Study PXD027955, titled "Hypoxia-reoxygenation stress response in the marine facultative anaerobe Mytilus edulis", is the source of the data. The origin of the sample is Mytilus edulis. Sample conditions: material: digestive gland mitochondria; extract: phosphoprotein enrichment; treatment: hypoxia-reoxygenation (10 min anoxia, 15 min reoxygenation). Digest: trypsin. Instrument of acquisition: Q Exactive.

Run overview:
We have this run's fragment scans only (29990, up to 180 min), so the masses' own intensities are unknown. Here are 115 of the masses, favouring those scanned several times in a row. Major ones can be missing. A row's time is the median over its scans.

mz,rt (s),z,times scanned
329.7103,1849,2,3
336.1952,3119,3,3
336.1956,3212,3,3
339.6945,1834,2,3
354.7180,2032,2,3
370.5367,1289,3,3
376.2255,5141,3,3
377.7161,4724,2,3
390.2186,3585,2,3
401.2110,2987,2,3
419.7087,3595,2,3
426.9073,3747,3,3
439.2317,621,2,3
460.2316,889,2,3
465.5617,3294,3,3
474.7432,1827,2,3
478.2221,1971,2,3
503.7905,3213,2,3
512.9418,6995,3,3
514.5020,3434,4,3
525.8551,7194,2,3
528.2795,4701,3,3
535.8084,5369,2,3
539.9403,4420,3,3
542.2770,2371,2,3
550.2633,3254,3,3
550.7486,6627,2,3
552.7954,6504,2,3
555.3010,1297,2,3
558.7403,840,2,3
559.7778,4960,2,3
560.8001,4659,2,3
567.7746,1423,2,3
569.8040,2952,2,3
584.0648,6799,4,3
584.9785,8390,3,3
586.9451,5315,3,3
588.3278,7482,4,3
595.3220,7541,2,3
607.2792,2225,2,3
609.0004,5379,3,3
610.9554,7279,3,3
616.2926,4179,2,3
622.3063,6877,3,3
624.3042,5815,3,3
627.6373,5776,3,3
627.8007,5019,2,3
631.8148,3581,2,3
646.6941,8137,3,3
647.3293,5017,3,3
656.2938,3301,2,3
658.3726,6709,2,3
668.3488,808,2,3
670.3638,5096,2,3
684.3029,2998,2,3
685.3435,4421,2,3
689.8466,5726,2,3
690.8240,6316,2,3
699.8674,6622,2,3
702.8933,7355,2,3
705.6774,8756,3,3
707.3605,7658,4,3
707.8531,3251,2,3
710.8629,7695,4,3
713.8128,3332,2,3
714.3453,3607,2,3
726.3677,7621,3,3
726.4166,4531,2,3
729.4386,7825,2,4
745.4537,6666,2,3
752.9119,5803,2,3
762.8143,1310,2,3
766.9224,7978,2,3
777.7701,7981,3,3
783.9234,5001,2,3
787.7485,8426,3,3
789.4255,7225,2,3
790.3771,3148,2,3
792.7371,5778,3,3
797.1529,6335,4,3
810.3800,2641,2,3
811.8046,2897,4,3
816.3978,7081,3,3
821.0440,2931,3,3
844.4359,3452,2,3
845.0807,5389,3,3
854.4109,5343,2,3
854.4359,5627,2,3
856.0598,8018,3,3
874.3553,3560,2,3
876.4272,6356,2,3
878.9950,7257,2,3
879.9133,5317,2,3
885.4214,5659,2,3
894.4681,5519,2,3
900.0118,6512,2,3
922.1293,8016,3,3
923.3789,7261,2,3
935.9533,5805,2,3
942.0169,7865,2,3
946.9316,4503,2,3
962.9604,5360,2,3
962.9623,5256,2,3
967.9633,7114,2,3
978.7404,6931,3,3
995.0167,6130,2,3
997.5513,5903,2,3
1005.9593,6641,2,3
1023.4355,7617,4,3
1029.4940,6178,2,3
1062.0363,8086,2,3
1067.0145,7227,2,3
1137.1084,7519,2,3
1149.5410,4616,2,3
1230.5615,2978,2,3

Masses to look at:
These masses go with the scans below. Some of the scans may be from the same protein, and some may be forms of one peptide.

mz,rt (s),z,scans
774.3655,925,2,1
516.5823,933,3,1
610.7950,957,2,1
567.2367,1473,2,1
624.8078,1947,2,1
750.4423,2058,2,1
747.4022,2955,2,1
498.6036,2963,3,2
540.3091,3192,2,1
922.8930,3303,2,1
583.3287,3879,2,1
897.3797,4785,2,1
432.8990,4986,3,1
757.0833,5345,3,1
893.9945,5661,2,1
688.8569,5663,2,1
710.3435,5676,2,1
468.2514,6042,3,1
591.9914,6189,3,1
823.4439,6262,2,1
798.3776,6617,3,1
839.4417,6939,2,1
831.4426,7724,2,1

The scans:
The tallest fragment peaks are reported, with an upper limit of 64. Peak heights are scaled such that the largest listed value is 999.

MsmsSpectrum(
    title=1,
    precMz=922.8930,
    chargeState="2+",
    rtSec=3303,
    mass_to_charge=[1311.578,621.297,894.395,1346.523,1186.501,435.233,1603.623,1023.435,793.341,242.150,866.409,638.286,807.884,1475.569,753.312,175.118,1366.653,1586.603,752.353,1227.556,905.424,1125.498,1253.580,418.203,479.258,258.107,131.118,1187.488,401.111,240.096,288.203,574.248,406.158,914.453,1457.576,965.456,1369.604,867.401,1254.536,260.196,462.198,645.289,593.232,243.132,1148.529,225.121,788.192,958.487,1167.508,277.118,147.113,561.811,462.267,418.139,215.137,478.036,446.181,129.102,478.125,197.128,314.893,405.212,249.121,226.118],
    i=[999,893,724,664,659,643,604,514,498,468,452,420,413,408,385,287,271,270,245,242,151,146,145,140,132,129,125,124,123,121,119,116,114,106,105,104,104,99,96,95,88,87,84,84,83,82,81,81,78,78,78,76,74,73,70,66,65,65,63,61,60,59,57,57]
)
What it could be:
#1 LQQEC[+57.0215]YETGDGEPYR | 99%
From: GIT2 (MEDL_49878, A0A8S3TUU6)
Matched peaks: 175.12 = y1; 225.12 = b2-NH3; 240.10 = internal QE-H2O; 242.15 = b2; 258.11 = internal QE; 418.14 = internal QEC[+57.0215]; 418.20 = y3-NH3; 435.23 = y3; 621.30 = y5; 793.34 = y7; 894.40 = y8; 1023.44 = y9; 1186.50 = y10; 1346.52 = y11; 1457.58 = y12-H2O; 1475.57 = y12; 1586.60 = y13-NH3; 1603.62 = y13

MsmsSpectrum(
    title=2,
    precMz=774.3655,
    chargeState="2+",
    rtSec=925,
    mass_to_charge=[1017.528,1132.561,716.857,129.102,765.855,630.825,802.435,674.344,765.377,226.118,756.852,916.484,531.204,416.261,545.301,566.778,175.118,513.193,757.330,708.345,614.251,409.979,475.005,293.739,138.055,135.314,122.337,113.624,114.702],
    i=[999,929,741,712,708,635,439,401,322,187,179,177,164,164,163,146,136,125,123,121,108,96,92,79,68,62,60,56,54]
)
What it could be:
#1 DGDKDTNKEELQR | 99%
From: RP-L24 (MEDL_34809, A0A8S3SKS2)
Matched peaks: 175.12 = y1; 416.26 = y3; 513.19 = b5-H2O; 531.20 = b5; 545.30 = y4; 566.78 = y9++; 614.25 = b6-H2O; 630.83 = y10++; 674.34 = y5; 708.35 = y12-NH3++; 716.86 = y12++; 765.86 = parent-NH3++; 802.44 = y6; 916.48 = y7; 1017.53 = y8; 1132.56 = y9

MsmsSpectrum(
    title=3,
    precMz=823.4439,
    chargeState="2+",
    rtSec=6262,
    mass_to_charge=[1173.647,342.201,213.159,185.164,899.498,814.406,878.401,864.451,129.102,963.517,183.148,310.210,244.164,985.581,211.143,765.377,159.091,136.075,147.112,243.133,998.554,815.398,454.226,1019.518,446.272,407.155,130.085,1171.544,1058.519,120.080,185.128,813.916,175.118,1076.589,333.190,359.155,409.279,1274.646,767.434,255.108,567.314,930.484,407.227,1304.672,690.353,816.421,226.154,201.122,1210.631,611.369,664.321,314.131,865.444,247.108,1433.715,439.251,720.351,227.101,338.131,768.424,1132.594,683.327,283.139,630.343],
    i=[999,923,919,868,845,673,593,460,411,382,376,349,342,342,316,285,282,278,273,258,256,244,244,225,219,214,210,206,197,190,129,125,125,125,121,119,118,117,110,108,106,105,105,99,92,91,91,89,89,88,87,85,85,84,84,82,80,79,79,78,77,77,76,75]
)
What it could be:
#1 VLEMPIVVTEQYPK | 99%
From: Isochorismatase-like domain-containing protein (MEDL_25977, A0A8S3RR43)
Matched peaks: 129.10 = y1-H2O; 130.09 = y1-NH3; 136.08 = imm Y; 147.11 = y1; 183.15 = internal PI-CO; 185.16 = a2; 201.12 = internal VT; 211.14 = internal PI; 213.16 = b2; 226.15 = y2-H2O; 243.13 = internal LE; 244.16 = y2; 310.21 = internal PIV; 342.20 = b3; 359.16 = internal TEQ; 407.23 = y3; 409.28 = internal PIVV; 664.32 = y5; 765.38 = y6; 864.45 = y7; 963.52 = y8; 1076.59 = y9; 1173.65 = y10; 1304.67 = y11; 1433.72 = y12

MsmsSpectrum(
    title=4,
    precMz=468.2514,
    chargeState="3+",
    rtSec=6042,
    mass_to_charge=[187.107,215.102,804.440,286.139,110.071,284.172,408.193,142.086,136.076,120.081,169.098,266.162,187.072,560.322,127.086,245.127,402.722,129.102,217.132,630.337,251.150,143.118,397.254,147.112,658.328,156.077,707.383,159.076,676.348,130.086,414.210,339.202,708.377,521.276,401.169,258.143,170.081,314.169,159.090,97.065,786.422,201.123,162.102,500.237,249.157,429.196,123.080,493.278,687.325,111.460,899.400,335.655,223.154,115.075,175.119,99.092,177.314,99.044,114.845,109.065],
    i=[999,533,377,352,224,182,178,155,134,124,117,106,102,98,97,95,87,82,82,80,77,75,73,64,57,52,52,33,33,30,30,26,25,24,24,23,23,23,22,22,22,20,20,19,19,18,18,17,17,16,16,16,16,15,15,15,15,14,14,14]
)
What it could be:
#1 DVVDAVPFYLHK | 99%
From: RING-type E3 ubiquitin transferase (MEDL_47611, A0A8S3TUT8)
Matched peaks: 110.07 = imm H; 120.08 = imm F; 129.10 = y1-H2O; 130.09 = y1-NH3; 136.08 = imm Y; 147.11 = y1; 159.08 = internal DA-CO; 187.07 = internal DA; 187.11 = a2; 215.10 = b2; 217.13 = internal PF-CO; 223.15 = internal LH-CO; 245.13 = internal PF; 251.15 = internal LH; 266.16 = y2-H2O; 284.17 = y2; 286.14 = internal VDA; 314.17 = b3; 397.25 = y3; 402.72 = y6++; 408.19 = internal PFY; 414.21 = internal YLH; 429.20 = b4; 500.24 = b5; 521.28 = internal PFYL; 560.32 = y4; 658.33 = internal PFYLH; 707.38 = y5; 804.44 = y6

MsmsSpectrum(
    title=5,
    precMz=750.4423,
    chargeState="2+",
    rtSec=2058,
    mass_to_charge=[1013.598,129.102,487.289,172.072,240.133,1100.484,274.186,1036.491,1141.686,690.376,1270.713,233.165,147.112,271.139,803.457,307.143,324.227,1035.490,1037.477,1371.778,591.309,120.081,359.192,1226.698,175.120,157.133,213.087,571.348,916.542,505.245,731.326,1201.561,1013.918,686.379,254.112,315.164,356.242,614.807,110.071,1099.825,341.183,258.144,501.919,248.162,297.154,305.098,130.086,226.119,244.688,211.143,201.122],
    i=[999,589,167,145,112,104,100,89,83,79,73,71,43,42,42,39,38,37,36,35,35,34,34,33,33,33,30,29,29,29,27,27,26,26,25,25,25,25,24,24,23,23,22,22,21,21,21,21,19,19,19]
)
What it could be:
#1 KTEKPLLVTSEVR | 99%
From: RP-L24 (MEDL_34809, A0A8S3SKS2)
Matched peaks: 175.12 = y1; 201.12 = internal VT; 211.14 = internal PL; 240.13 = internal EK-H2O; 258.14 = internal EK; 274.19 = y2; 324.23 = internal PLL; 341.18 = b3-H2O; 359.19 = b3; 487.29 = b4; 571.35 = y10++; 591.31 = y5; 690.38 = y6; 803.46 = y7; 916.54 = y8; 1013.60 = y9; 1141.69 = y10; 1226.70 = b11; 1371.78 = y12

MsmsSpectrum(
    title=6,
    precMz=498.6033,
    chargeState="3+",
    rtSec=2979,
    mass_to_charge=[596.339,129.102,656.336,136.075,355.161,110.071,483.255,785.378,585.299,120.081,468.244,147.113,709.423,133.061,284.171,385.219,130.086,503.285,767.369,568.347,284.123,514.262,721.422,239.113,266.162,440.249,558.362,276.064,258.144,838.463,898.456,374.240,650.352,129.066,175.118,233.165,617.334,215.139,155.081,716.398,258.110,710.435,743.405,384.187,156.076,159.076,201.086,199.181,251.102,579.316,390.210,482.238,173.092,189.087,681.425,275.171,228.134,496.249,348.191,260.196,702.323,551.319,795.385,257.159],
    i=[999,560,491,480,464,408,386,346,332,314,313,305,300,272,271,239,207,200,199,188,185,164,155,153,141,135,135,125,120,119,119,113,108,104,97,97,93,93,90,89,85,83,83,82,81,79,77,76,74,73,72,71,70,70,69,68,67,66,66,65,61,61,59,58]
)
What it could be:
#1 KPGEAIIEAAETHK | 99%
From: UspA domain-containing protein (MEDL_52804, A0A8S3UH44)
Matched peaks: 110.07 = imm H; 129.10 = y1-H2O; 130.09 = y1-NH3; 147.11 = y1; 155.08 = internal PG; 173.09 = internal EA-CO; 201.09 = internal EA; 239.11 = internal TH; 258.11 = internal GEA; 266.16 = y2-H2O; 284.12 = internal PGE; 284.17 = y2; 355.16 = internal PGEA; 384.19 = y7-H2O++; 385.22 = y3; 468.24 = internal PGEAI; 483.26 = b5; 496.25 = y4-H2O; 514.26 = y4; 568.35 = a6; 579.32 = b6-NH3; 585.30 = y5; 596.34 = b6; 656.34 = y6; 681.43 = a7; 709.42 = b7; 767.37 = y7-H2O; 785.38 = y7; 838.46 = b8; 898.46 = y8

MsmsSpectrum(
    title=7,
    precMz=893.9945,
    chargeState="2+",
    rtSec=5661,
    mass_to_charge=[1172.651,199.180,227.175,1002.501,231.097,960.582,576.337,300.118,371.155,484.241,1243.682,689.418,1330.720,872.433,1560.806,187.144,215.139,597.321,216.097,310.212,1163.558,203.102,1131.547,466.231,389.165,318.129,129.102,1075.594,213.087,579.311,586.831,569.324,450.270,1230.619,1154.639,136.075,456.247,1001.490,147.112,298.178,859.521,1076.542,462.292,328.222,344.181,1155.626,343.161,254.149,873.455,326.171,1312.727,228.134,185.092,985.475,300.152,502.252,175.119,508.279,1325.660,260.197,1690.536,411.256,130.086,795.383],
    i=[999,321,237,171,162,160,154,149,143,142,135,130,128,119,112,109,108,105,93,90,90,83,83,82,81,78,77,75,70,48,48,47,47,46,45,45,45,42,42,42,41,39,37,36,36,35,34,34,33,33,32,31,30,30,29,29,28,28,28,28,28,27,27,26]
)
What it could be:
#1 LITESAPDTGLLNTTIK | 99%
From: Isochorismatase-like domain-containing protein (MEDL_25977, A0A8S3RR43)
Matched peaks: 129.10 = y1-H2O; 130.09 = y1-NH3; 147.11 = y1; 185.09 = internal PD-CO; 187.14 = internal IT-CO; 199.18 = a2; 203.10 = internal TT; 213.09 = internal PD; 215.14 = internal IT; 216.10 = internal NT; 227.18 = b2; 228.13 = internal LN; 231.10 = internal TE; 260.20 = y2; 300.12 = internal TES-H2O; 310.21 = b3-H2O; 318.13 = internal TES; 326.17 = internal ITE-H2O; 328.22 = b3; 344.18 = internal ITE; 371.16 = internal SAPD; 389.17 = internal TESA; 462.29 = y4; 484.24 = internal PDTGL; 576.34 = y5; 586.83 = y11++; 597.32 = b6-H2O; 689.42 = y6; 859.52 = y8; 960.58 = y9; 985.48 = b10; 1075.59 = y10; 1154.64 = y11-H2O; 1155.63 = y11-NH3; 1172.65 = y11; 1243.68 = y12; 1312.73 = y13-H2O; 1330.72 = y13; 1560.81 = y15

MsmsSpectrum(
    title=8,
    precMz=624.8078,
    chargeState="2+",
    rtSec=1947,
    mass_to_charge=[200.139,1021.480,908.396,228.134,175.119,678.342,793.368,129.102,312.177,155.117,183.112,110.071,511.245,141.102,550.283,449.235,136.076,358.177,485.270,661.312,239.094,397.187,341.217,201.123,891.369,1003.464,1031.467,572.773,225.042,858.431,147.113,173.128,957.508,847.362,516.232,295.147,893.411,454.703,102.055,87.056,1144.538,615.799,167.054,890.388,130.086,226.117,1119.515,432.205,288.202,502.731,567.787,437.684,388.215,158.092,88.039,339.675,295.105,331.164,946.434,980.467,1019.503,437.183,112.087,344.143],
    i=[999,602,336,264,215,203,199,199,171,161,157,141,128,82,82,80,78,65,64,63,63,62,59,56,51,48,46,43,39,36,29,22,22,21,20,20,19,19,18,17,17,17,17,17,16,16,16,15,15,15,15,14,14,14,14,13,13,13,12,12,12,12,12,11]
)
What it could be:
#1 NILDDQTHHR | 99%
From: TMED7 (MEDL_52499, A0A8S3UD45)
Matched peaks: 87.06 = a1; 88.04 = imm D; 110.07 = imm H; 112.09 = imm R-NH3; 158.09 = y1-NH3; 175.12 = y1; 200.14 = a2; 228.13 = b2; 295.15 = y2-NH3; 312.18 = y2; 331.16 = y5-NH3++; 339.68 = y5++; 341.22 = b3; 344.14 = internal LDD; 397.19 = y6++; 432.21 = y3-NH3; 449.24 = y3; 454.70 = y7++; 502.73 = y8-NH3++; 511.25 = y8++; 550.28 = y4; 567.79 = y9++; 615.80 = parent-H2O++; 661.31 = y5-NH3; 678.34 = y5; 793.37 = y6; 890.39 = y7-H2O; 891.37 = y7-NH3; 908.40 = y7; 1003.46 = y8-H2O; 1021.48 = y8

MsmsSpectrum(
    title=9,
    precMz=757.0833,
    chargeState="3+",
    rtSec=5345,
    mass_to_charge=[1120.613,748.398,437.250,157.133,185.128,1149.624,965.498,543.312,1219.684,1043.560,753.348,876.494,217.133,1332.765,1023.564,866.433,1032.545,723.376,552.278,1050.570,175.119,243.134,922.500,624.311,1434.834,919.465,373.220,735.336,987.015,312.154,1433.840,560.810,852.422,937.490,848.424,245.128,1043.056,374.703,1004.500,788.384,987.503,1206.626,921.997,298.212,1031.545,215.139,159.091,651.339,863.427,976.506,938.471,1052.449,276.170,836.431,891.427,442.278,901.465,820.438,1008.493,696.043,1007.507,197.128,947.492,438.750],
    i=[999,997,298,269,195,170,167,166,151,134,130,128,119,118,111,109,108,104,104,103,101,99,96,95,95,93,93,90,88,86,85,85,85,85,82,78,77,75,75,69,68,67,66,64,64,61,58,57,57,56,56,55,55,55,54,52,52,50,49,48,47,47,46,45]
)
What it could be:
#1 AILESQGHTLVPFKPVDVYR | 99%
From: fatty acid amide hydrolase (MEDL_8387, A0A8S3QD09)
Matched peaks: 157.13 = a2; 175.12 = y1; 185.13 = b2; 197.13 = internal VP; 215.14 = internal TL; 217.13 = internal PF-CO; 243.13 = internal LE; 245.13 = internal PF; 276.17 = internal FK; 298.21 = b3; 312.15 = internal PVD; 373.22 = internal PFK; 374.70 = y6++; 437.25 = y3; 438.75 = y7++; 552.28 = y4; 560.81 = y9++; 651.34 = y5; 748.40 = y6; 836.43 = b8; 876.49 = y7; 919.47 = b9-H2O; 922.00 = y16++; 922.50 = y16++ isotope; 1023.56 = y8; 1032.55 = b10-H2O; 1043.06 = y18++; 1043.56 = y18++ isotope; 1120.61 = y9; 1149.62 = b11; 1219.68 = y10; 1332.77 = y11

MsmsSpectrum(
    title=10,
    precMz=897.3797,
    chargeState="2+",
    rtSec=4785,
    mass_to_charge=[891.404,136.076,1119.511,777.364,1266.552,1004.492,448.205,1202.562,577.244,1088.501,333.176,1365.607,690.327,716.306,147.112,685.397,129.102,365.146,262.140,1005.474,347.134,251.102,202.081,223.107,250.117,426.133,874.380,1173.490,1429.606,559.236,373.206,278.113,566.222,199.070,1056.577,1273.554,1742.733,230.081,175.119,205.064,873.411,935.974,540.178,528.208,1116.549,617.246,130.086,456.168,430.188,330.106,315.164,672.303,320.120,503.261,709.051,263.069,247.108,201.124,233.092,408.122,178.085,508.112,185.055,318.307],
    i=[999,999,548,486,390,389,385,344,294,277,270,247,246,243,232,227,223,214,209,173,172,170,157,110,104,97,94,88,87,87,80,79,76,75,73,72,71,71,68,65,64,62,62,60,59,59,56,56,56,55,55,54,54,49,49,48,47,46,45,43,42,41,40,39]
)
What it could be:
#1 YSNYM[+15.9949]DINSLEDADK | 99%
From: Phosphonoacetaldehyde hydrolase (MEDL_19683, A0A8S3R7M8)
Matched peaks: 129.10 = y1-H2O; 130.09 = y1-NH3; 136.08 = imm Y; 147.11 = y1; 201.12 = internal SL; 202.08 = internal SN; 223.11 = a2; 233.09 = b2-H2O; 250.12 = internal NY-CO; 251.10 = b2; 262.14 = y2; 263.07 = internal M[+15.9949]D; 278.11 = internal NY; 315.16 = y3-H2O; 333.18 = y3; 347.13 = b3-H2O; 365.15 = b3; 426.13 = internal YM[+15.9949]D; 430.19 = y4-H2O; 448.21 = y4; 528.21 = b4; 540.18 = internal NYM[+15.9949]D; 559.24 = y5-H2O; 577.24 = y5; 690.33 = y6; 777.36 = y7; 874.38 = y8-NH3; 891.40 = y8; 1004.49 = y9; 1119.51 = y10; 1266.55 = y11; 1365.61 = y12-CH4SO; 1429.61 = y12

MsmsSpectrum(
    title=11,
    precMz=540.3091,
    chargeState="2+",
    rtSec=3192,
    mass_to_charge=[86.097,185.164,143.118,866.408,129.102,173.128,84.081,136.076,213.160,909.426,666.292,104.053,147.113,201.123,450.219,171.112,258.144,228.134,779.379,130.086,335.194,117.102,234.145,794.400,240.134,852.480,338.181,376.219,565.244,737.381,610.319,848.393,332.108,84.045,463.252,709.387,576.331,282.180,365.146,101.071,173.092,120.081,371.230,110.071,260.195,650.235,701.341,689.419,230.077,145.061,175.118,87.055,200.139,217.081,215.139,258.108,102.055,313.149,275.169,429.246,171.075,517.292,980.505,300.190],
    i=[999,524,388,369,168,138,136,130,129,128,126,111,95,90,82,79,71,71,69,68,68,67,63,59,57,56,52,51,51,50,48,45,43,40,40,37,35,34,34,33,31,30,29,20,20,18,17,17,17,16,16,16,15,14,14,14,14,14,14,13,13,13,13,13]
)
What it could be:
#1 LGSLVYATQK | 99%
From: 4-hydroxy-2-oxoglutarate aldolase, mitochondrial (MEDL_10206, A0A8S3QIQ0)
Matched peaks: 84.05 = imm Q-NH3; 84.08 = imm K-NH3; 86.10 = imm L/I; 101.07 = imm Q; 129.10 = y1-H2O; 130.09 = y1-NH3; 136.08 = imm Y; 143.12 = a2; 147.11 = y1; 171.11 = b2; 240.13 = b3-H2O; 258.14 = b3; 275.17 = y2; 371.23 = b4; 376.22 = y3; 429.25 = y4-H2O; 463.25 = internal SLVY; 610.32 = y5; 709.39 = y6
Probable co-eluting peptide: VISLTDDTSK, 2+, precursor 539.78. Ions: 213.16 = b2; 234.15 = y2; 300.19 = b3; 335.19 = y3; 450.22 = y4; 565.24 = y5; 666.29 = y6; 779.38 = y7; 866.41 = y8

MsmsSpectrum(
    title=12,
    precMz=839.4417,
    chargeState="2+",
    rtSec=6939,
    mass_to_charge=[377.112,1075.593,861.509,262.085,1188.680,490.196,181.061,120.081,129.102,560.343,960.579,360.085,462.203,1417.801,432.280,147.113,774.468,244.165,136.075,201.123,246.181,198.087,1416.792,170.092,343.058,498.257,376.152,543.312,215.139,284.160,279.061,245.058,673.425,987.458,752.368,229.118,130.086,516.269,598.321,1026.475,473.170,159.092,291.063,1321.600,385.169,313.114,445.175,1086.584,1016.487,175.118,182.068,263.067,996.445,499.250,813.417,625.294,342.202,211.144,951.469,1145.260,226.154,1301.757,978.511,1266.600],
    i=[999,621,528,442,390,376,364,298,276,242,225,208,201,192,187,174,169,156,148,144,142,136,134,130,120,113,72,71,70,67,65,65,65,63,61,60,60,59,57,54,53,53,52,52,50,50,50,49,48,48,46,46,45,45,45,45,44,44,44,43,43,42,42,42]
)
What it could be:
#1 NM[+15.9949]DLLDVSTIQSVVK | 99%
From: Phosphonoacetaldehyde hydrolase (MEDL_19683, A0A8S3R7M8)
Matched peaks: 129.10 = y1-H2O; 130.09 = y1-NH3; 147.11 = y1; 198.09 = b2-CH4SO; 201.12 = internal DL-CO; 215.14 = internal TI; 229.12 = internal DL; 245.06 = b2-NH3; 246.18 = y2; 262.09 = b2; 263.07 = internal M[+15.9949]D; 313.11 = b3-CH4SO; 342.20 = internal DLL; 360.09 = b3-NH3; 376.15 = internal M[+15.9949]DL; 377.11 = b3; 432.28 = y4; 462.20 = a4; 473.17 = b4-NH3; 490.20 = b4; 543.31 = y5-NH3; 560.34 = y5; 673.43 = y6; 774.47 = y7; 861.51 = y8; 960.58 = y9; 1075.59 = y10; 1188.68 = y11; 1301.76 = y12; 1416.79 = y13; 1417.80 = y13 isotope

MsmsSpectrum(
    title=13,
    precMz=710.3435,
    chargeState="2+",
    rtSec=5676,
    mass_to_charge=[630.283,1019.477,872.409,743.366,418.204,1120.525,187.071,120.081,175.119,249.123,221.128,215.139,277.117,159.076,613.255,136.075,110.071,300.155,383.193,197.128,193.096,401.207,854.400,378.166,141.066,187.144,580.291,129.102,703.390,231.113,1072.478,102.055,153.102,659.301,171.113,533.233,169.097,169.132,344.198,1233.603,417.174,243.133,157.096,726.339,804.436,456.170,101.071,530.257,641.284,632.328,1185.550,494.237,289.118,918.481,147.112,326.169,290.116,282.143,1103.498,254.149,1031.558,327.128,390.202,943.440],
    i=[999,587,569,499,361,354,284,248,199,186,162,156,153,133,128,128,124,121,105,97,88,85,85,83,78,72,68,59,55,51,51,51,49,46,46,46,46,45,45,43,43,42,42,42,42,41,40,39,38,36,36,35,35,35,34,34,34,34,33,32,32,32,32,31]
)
What it could be:
#1 GELTFELPDNER | 99%
From: TMED7 (MEDL_52499, A0A8S3UD45)
Matched peaks: 102.06 = imm E; 120.08 = imm F; 159.08 = a2; 175.12 = y1; 187.07 = b2; 187.14 = internal LT-CO; 197.13 = internal LT-H2O; 215.14 = internal LT; 221.13 = internal TF-CO; 231.11 = internal TF-H2O; 243.13 = internal EL; 249.12 = internal TF; 277.12 = internal FE; 282.14 = b3-H2O; 300.16 = b3; 326.17 = internal LPD; 327.13 = internal PDN; 378.17 = internal TFE; 383.19 = b4-H2O; 390.20 = internal FEL; 418.20 = y3; 456.17 = internal PDNE; 530.26 = b5-H2O; 533.23 = y4; 613.26 = y5-NH3; 630.28 = y5; 659.30 = b6-H2O; 726.34 = y6-NH3; 743.37 = y6; 854.40 = y7-H2O; 872.41 = y7; 1019.48 = y8; 1103.50 = y9-NH3; 1120.53 = y9; 1233.60 = y10

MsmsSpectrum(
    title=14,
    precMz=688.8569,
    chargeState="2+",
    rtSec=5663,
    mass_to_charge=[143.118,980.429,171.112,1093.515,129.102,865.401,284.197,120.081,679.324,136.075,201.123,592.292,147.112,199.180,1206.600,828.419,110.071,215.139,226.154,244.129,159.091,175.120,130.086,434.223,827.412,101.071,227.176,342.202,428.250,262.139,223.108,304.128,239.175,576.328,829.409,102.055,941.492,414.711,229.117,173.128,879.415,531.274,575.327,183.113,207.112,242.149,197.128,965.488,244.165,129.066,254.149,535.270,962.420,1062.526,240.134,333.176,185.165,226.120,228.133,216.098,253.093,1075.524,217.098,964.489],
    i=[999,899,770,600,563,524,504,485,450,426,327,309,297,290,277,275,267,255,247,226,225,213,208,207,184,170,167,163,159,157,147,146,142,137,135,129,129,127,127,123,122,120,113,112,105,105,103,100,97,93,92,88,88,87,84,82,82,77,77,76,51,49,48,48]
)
What it could be:
#1 AVILDWSGTTADK | 99%
From: Phosphonoacetaldehyde hydrolase (MEDL_19683, A0A8S3R7M8)
Matched peaks: 129.10 = y1-H2O; 130.09 = y1-NH3; 143.12 = a2; 147.11 = y1; 159.09 = imm W; 171.11 = b2; 199.18 = internal IL-CO; 201.12 = internal LD-CO; 227.18 = internal IL; 229.12 = internal LD; 244.13 = y2-H2O; 262.14 = y2; 284.20 = b3; 333.18 = y3; 342.20 = internal ILD; 434.22 = y4; 535.27 = y5; 592.29 = y6; 679.32 = y7; 865.40 = y8; 962.42 = y9-H2O; 980.43 = y9; 1093.52 = y10; 1206.60 = y11

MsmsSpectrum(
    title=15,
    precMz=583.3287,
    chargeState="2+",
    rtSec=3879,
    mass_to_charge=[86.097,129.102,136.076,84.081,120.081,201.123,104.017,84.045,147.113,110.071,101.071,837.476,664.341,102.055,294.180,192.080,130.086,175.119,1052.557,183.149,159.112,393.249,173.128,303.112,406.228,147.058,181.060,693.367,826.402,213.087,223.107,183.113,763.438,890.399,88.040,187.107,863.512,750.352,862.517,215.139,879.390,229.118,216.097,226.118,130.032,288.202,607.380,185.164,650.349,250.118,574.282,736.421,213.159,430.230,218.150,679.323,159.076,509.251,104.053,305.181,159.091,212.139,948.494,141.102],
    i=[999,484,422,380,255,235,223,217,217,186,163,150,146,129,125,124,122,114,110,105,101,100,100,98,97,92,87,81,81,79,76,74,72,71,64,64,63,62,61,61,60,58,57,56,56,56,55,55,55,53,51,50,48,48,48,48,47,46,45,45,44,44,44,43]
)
What it could be:
#1 ISQTETIVFK | 99%
From: GPR101 (MEDL_63934, A0A8S3V783)
Matched peaks: 84.05 = imm E-H2O; 84.08 = imm K-NH3; 86.10 = imm L/I; 101.07 = imm Q; 102.06 = imm E; 120.08 = imm F; 129.10 = y1-H2O; 130.09 = y1-NH3; 147.11 = y1; 173.13 = a2; 183.11 = b2-H2O; 201.12 = b2; 294.18 = y2; 393.25 = y3; 430.23 = b4; 607.38 = y5; 736.42 = y6; 837.48 = y7; 948.49 = y8-NH3; 1052.56 = y9

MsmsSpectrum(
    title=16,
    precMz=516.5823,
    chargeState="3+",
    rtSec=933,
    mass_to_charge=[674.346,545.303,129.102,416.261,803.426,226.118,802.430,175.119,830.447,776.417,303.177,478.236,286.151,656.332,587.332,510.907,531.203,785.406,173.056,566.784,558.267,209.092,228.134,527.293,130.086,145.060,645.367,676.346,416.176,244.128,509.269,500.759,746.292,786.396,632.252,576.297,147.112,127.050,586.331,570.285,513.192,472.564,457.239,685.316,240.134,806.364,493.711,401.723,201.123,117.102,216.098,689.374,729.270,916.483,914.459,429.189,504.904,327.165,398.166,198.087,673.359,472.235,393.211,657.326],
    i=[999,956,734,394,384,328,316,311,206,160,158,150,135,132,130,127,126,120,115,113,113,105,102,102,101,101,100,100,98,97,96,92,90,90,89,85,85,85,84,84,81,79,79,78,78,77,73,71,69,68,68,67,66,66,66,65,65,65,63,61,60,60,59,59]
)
Same neutral mass as scan 2, in a different charge state and at about the same time. The peaks in common include scan 2's b5, y1, y3, y4, y5, y7 and y9++.
What it could be:
#1 DGDKDTNKEELQR | 99%
From: RP-L24 (MEDL_34809, A0A8S3SKS2)
Matched peaks: 145.06 = a2; 173.06 = b2; 175.12 = y1; 198.09 = internal TN-H2O; 216.10 = internal TN; 244.13 = internal DK; 286.15 = y2-NH3; 303.18 = y2; 393.21 = y6-NH3++; 398.17 = b4-H2O; 401.72 = y6++; 416.18 = b4; 416.26 = y3; 429.19 = b8-NH3++; 478.24 = y12+++; 500.76 = y8-NH3++; 509.27 = y8++; 510.91 = parent-NH3+++; 513.19 = b5-H2O; 527.29 = y4-H2O; 531.20 = b5; 545.30 = y4; 558.27 = y9-NH3++; 566.78 = y9++; 632.25 = b6; 656.33 = y5-H2O; 674.35 = y5; 729.27 = b7-NH3; 746.29 = b7; 916.48 = y7

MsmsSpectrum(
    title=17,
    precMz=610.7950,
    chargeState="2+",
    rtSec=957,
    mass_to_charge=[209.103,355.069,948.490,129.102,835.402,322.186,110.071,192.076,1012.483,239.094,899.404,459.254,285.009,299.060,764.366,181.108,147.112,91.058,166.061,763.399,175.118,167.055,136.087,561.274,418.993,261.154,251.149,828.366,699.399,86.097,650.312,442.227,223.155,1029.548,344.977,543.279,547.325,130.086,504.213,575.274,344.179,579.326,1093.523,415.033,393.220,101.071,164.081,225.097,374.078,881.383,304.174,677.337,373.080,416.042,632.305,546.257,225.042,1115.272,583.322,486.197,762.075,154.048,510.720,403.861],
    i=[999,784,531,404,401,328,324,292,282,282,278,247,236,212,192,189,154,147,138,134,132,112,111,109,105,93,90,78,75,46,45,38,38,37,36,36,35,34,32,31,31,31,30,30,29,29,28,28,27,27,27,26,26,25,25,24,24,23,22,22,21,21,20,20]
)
What it could be:
#1 AHLASQYM[+15.9949]QR | 99%
From: Polyadenylate-binding protein (MEDL_46622, A0A8S3TYX2)
Matched peaks: 86.10 = imm L/I; 101.07 = imm Q; 110.07 = imm H; 175.12 = y1; 181.11 = a2; 209.10 = b2; 304.17 = b3-H2O; 322.19 = b3; 393.22 = b4; 543.28 = y9-CH4SO++; 575.27 = y9++; 677.34 = y5-CH4SO; 764.37 = y6-CH4SO; 828.37 = y6; 835.40 = y7-CH4SO; 881.38 = y7-H2O; 899.40 = y7; 948.49 = y8-CH4SO; 1012.48 = y8

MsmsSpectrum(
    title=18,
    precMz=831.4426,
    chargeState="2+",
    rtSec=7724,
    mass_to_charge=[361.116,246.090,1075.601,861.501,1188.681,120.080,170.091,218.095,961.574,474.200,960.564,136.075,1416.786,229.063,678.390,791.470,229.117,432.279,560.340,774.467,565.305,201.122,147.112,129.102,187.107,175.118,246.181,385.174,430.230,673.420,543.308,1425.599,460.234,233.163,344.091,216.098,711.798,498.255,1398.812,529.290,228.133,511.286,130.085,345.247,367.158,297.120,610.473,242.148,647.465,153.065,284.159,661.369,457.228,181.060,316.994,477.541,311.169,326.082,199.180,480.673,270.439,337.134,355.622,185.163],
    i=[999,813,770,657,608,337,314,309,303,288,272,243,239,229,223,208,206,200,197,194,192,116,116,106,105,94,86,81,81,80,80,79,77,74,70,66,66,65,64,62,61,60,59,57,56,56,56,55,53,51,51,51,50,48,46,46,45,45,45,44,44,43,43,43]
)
Against scan 12, this peptide measures about 16.00 Da lighter. Shared peaks include that scan's y5, y6, y7, y8, y9, y10, y11 and y13. Moved by the same mass: scan 12's b2 to 246.09, b3 to 361.12, b4 to 474.20.
What it could be:
#1 NMDLLDVSTIQSVVK | 99%
From: Phosphonoacetaldehyde hydrolase (MEDL_19683, A0A8S3R7M8)
Matched peaks: 129.10 = y1-H2O; 130.09 = y1-NH3; 147.11 = y1; 187.11 = internal VS; 201.12 = internal DL-CO; 216.10 = internal QS; 218.10 = a2; 229.06 = b2-NH3; 229.12 = internal DL; 242.15 = internal IQ; 246.09 = b2; 246.18 = y2; 344.09 = b3-NH3; 345.25 = y3; 361.12 = b3; 430.23 = internal STIQ; 432.28 = y4; 457.23 = internal DLLD; 474.20 = b4; 529.29 = y10-H2O++; 543.31 = y5-NH3; 560.34 = y5; 673.42 = y6; 774.47 = y7; 861.50 = y8; 960.56 = y9; 961.57 = y9 isotope; 1075.60 = y10; 1188.68 = y11; 1416.79 = y13

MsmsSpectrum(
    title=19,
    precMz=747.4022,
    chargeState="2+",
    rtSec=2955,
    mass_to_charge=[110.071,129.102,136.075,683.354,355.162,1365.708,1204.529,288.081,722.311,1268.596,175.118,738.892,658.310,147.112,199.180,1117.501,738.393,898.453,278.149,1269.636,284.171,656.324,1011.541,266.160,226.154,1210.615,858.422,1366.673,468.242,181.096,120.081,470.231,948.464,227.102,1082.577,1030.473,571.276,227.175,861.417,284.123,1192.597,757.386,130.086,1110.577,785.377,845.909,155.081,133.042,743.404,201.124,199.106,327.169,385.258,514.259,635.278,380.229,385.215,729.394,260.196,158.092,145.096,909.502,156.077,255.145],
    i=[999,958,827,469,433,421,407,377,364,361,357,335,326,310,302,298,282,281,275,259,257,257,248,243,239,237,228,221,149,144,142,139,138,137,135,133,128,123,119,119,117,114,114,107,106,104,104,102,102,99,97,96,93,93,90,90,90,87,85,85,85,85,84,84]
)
Same neutral mass as scan 6, at another charge and at about the same time. Shared peaks include scan 6's y1, y2, y3, y4, y6, y7 and y8.
What it could be:
#1 KPGEAIIEAAETHK | 99%
From: UspA domain-containing protein (MEDL_52804, A0A8S3UH44)
Matched peaks: 110.07 = imm H; 129.10 = y1-H2O; 130.09 = y1-NH3; 147.11 = y1; 226.15 = b2; 266.16 = y2-H2O; 284.12 = internal PGE; 284.17 = y2; 355.16 = internal PGEA; 385.22 = y3; 468.24 = internal PGEAI; 514.26 = y4; 656.32 = y6; 683.35 = y13++; 738.39 = parent-H2O++; 738.89 = parent-NH3++; 785.38 = y7; 898.45 = y8; 909.50 = b9; 1011.54 = y9; 1082.58 = y10; 1192.60 = b12-H2O; 1210.62 = b12; 1365.71 = y13

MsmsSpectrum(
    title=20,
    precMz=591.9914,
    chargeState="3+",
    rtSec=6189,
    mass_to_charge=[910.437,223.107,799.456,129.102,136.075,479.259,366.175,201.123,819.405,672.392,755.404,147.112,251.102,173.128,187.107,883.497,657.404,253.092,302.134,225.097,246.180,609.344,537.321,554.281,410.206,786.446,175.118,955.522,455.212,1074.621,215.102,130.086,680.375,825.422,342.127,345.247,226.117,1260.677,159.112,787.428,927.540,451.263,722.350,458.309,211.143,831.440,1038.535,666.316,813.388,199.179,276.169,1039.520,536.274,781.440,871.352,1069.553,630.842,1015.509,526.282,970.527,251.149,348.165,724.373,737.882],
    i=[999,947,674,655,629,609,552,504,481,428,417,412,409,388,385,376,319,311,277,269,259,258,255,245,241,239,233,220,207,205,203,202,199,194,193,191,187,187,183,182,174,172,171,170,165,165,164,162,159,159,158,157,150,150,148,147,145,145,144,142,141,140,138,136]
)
What it could be:
#1 LSVDVGEFKPDEIVVK | 99%
From: SHSP domain-containing protein (MEDL_23235, A0A8S3RLT0)
Matched peaks: 129.10 = y1-H2O; 130.09 = y1-NH3; 147.11 = y1; 173.13 = y3++; 201.12 = b2; 246.18 = y2; 302.13 = internal SVD; 342.13 = internal PDE; 345.25 = y3; 455.21 = internal PDEI; 554.28 = internal PDEIV; 630.84 = y11++; 680.38 = y12++; 737.88 = y13++; 781.44 = y7-H2O; 787.43 = y14++; 799.46 = y7; 927.54 = y8; 1074.62 = y9; 1260.68 = y11

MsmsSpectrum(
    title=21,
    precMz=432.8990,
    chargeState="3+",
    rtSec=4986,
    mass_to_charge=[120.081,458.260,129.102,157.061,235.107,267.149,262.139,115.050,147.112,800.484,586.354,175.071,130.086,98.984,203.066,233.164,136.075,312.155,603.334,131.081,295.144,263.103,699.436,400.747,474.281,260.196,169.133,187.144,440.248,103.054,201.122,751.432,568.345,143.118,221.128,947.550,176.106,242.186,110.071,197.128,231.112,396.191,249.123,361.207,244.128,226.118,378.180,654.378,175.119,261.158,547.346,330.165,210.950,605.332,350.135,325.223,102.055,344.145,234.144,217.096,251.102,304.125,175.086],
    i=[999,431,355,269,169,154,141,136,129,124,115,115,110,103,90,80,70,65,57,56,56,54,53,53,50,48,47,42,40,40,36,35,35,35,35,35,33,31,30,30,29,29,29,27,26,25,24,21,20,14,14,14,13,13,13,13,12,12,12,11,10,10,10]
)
What it could be:
#1 SDFFTLKPVDK | 99%
From: SHSP domain-containing protein (MEDL_23235, A0A8S3RLT0)
Matched peaks: 120.08 = imm F; 129.10 = y1-H2O; 130.09 = y1-NH3; 147.11 = y1; 169.13 = internal PV-CO; 175.07 = a2; 197.13 = internal PV; 203.07 = b2; 221.13 = internal FT-CO; 231.11 = internal FT-H2O; 235.11 = internal DF-CO; 242.19 = internal LK; 244.13 = y2-H2O; 249.12 = internal FT; 262.14 = y2; 263.10 = internal DF; 267.15 = internal FF-CO; 295.14 = internal FF; 312.16 = internal PVD; 325.22 = internal KPV; 350.14 = b3; 361.21 = y3; 378.18 = internal FFT-H2O; 396.19 = internal FFT; 400.75 = y7++; 440.25 = y4-H2O; 458.26 = y4; 474.28 = y8++; 568.35 = y5-H2O; 586.35 = y5; 605.33 = y10++; 699.44 = y6; 800.48 = y7; 947.55 = y8

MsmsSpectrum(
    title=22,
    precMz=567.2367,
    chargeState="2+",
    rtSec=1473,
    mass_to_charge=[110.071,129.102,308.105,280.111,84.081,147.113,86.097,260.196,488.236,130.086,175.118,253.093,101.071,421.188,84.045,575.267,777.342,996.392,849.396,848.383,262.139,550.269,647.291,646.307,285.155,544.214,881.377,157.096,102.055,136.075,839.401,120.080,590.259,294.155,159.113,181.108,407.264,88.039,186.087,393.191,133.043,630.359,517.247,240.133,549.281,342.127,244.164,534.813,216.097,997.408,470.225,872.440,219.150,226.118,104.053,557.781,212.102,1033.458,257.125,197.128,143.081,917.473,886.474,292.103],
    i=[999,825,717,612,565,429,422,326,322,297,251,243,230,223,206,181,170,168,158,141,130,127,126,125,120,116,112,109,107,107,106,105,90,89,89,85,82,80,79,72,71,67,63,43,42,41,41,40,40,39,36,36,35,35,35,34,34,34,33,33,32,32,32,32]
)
What it could be:
#1 HDSFGPC[+57.0215]ADK | 99%
From: GIT2 (MEDL_49878, A0A8S3TUU6)
Matched peaks: 84.08 = imm K-NH3; 88.04 = imm D; 110.07 = imm H; 120.08 = imm F; 129.10 = y1-H2O; 130.09 = y1-NH3; 133.04 = imm C(cam); 147.11 = y1; 253.09 = b2; 262.14 = y2; 544.21 = b5; 590.26 = y5; 881.38 = y8

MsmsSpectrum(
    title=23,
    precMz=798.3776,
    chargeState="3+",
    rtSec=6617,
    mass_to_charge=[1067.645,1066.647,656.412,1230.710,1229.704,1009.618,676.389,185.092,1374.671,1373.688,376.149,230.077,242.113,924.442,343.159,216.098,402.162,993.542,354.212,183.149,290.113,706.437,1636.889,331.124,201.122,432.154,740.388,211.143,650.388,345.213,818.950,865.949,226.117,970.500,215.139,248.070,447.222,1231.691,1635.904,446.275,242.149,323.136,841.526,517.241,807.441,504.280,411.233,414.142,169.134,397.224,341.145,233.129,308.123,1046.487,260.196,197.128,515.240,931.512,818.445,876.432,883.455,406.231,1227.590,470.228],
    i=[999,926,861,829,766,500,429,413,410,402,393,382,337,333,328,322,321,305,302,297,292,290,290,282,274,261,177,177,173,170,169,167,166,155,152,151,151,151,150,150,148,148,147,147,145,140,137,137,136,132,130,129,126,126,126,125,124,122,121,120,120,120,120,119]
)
What it could be:
#1 TNVPQTLMTFEC[+57.0215]SNSLYGTTK picked at isotope +1 | 55%
From: fatty acid amide hydrolase (MEDL_8387, A0A8S3QD09), if the peptide is right
Matched peaks: 216.10 = b2; 406.23 = y4; 883.46 = y8; 970.50 = y9

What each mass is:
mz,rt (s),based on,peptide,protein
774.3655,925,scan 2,DGDKDTNKEELQR,RP-L24 (A0A8S3SKS2)
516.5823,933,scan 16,DGDKDTNKEELQR,RP-L24 (A0A8S3SKS2)
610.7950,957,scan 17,AHLASQYM[+15.9949]QR,Polyadenylate-binding protein (A0A8S3TYX2)
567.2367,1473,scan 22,HDSFGPC[+57.0215]ADK,GIT2 (A0A8S3TUU6)
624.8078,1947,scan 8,NILDDQTHHR,TMED7 (A0A8S3UD45)
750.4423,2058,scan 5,KTEKPLLVTSEVR,RP-L24 (A0A8S3SKS2)
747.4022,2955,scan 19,KPGEAIIEAAETHK,UspA domain-containing protein (A0A8S3UH44)
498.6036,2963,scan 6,KPGEAIIEAAETHK,UspA domain-containing protein (A0A8S3UH44)
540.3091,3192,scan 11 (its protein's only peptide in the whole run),LGSLVYATQK,"4-hydroxy-2-oxoglutarate aldolase, mitochondrial (A0A8S3QIQ0) (rests on one peptide)"
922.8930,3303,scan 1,LQQEC[+57.0215]YETGDGEPYR,GIT2 (A0A8S3TUU6)
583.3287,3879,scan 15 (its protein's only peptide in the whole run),ISQTETIVFK,GPR101 (A0A8S3V783) (rests on one peptide)
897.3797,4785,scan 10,YSNYM[+15.9949]DINSLEDADK,Phosphonoacetaldehyde hydrolase (A0A8S3R7M8)
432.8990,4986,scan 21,SDFFTLKPVDK,SHSP domain-containing protein (A0A8S3RLT0)
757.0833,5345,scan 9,AILESQGHTLVPFKPVDVYR,fatty acid amide hydrolase (A0A8S3QD09)
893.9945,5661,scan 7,LITESAPDTGLLNTTIK,Isochorismatase-like domain-containing protein (A0A8S3RR43)
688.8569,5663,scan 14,AVILDWSGTTADK,Phosphonoacetaldehyde hydrolase (A0A8S3R7M8)
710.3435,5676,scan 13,GELTFELPDNER,TMED7 (A0A8S3UD45)
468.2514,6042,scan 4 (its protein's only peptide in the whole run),DVVDAVPFYLHK,RING-type E3 ubiquitin transferase (A0A8S3TUT8) (rests on one peptide)
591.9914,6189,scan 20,LSVDVGEFKPDEIVVK,SHSP domain-containing protein (A0A8S3RLT0)
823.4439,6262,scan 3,VLEMPIVVTEQYPK,Isochorismatase-like domain-containing protein (A0A8S3RR43)
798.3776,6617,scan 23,TNVPQTLMTFEC[+57.0215]SNSLYGTTK picked at isotope +1 (uncertain),"fatty acid amide hydrolase (A0A8S3QD09), if the peptide is right"
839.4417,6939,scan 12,NM[+15.9949]DLLDVSTIQSVVK,Phosphonoacetaldehyde hydrolase (A0A8S3R7M8)
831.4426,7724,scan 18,NMDLLDVSTIQSVVK,Phosphonoacetaldehyde hydrolase (A0A8S3R7M8)

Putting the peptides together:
- Scans 1 and 22: 2 peptides of GIT2 (MEDL_49878, A0A8S3TUU6). These scans cover residues 520-529 and 564-578 of its 601 residues.
- Scans 2, 5 and 16: 2 peptides of RP-L24 (MEDL_34809, A0A8S3SKS2). These scans cover residues 137-149 and 203-215 of its 247 residues.
- Scans 3 and 7: 2 peptides of Isochorismatase-like domain-containing protein (MEDL_25977, A0A8S3RR43). These scans cover residues 7-20 and 141-157 of its 162 residues.
- Scans 8 and 13: 2 peptides of TMED7 (MEDL_52499, A0A8S3UD45). These scans cover residues 30-41 and 113-122 of its 173 residues.
- Scans 10, 12, 14 and 18: 3 peptides of Phosphonoacetaldehyde hydrolase (MEDL_19683, A0A8S3R7M8). These scans cover residues 17-29, 180-194 and 218-232 of its 281 residues.
- Scans 20 and 21: 2 peptides of SHSP domain-containing protein (MEDL_23235, A0A8S3RLT0). These scans cover residues 66-76 and 232-247 of its 348 residues.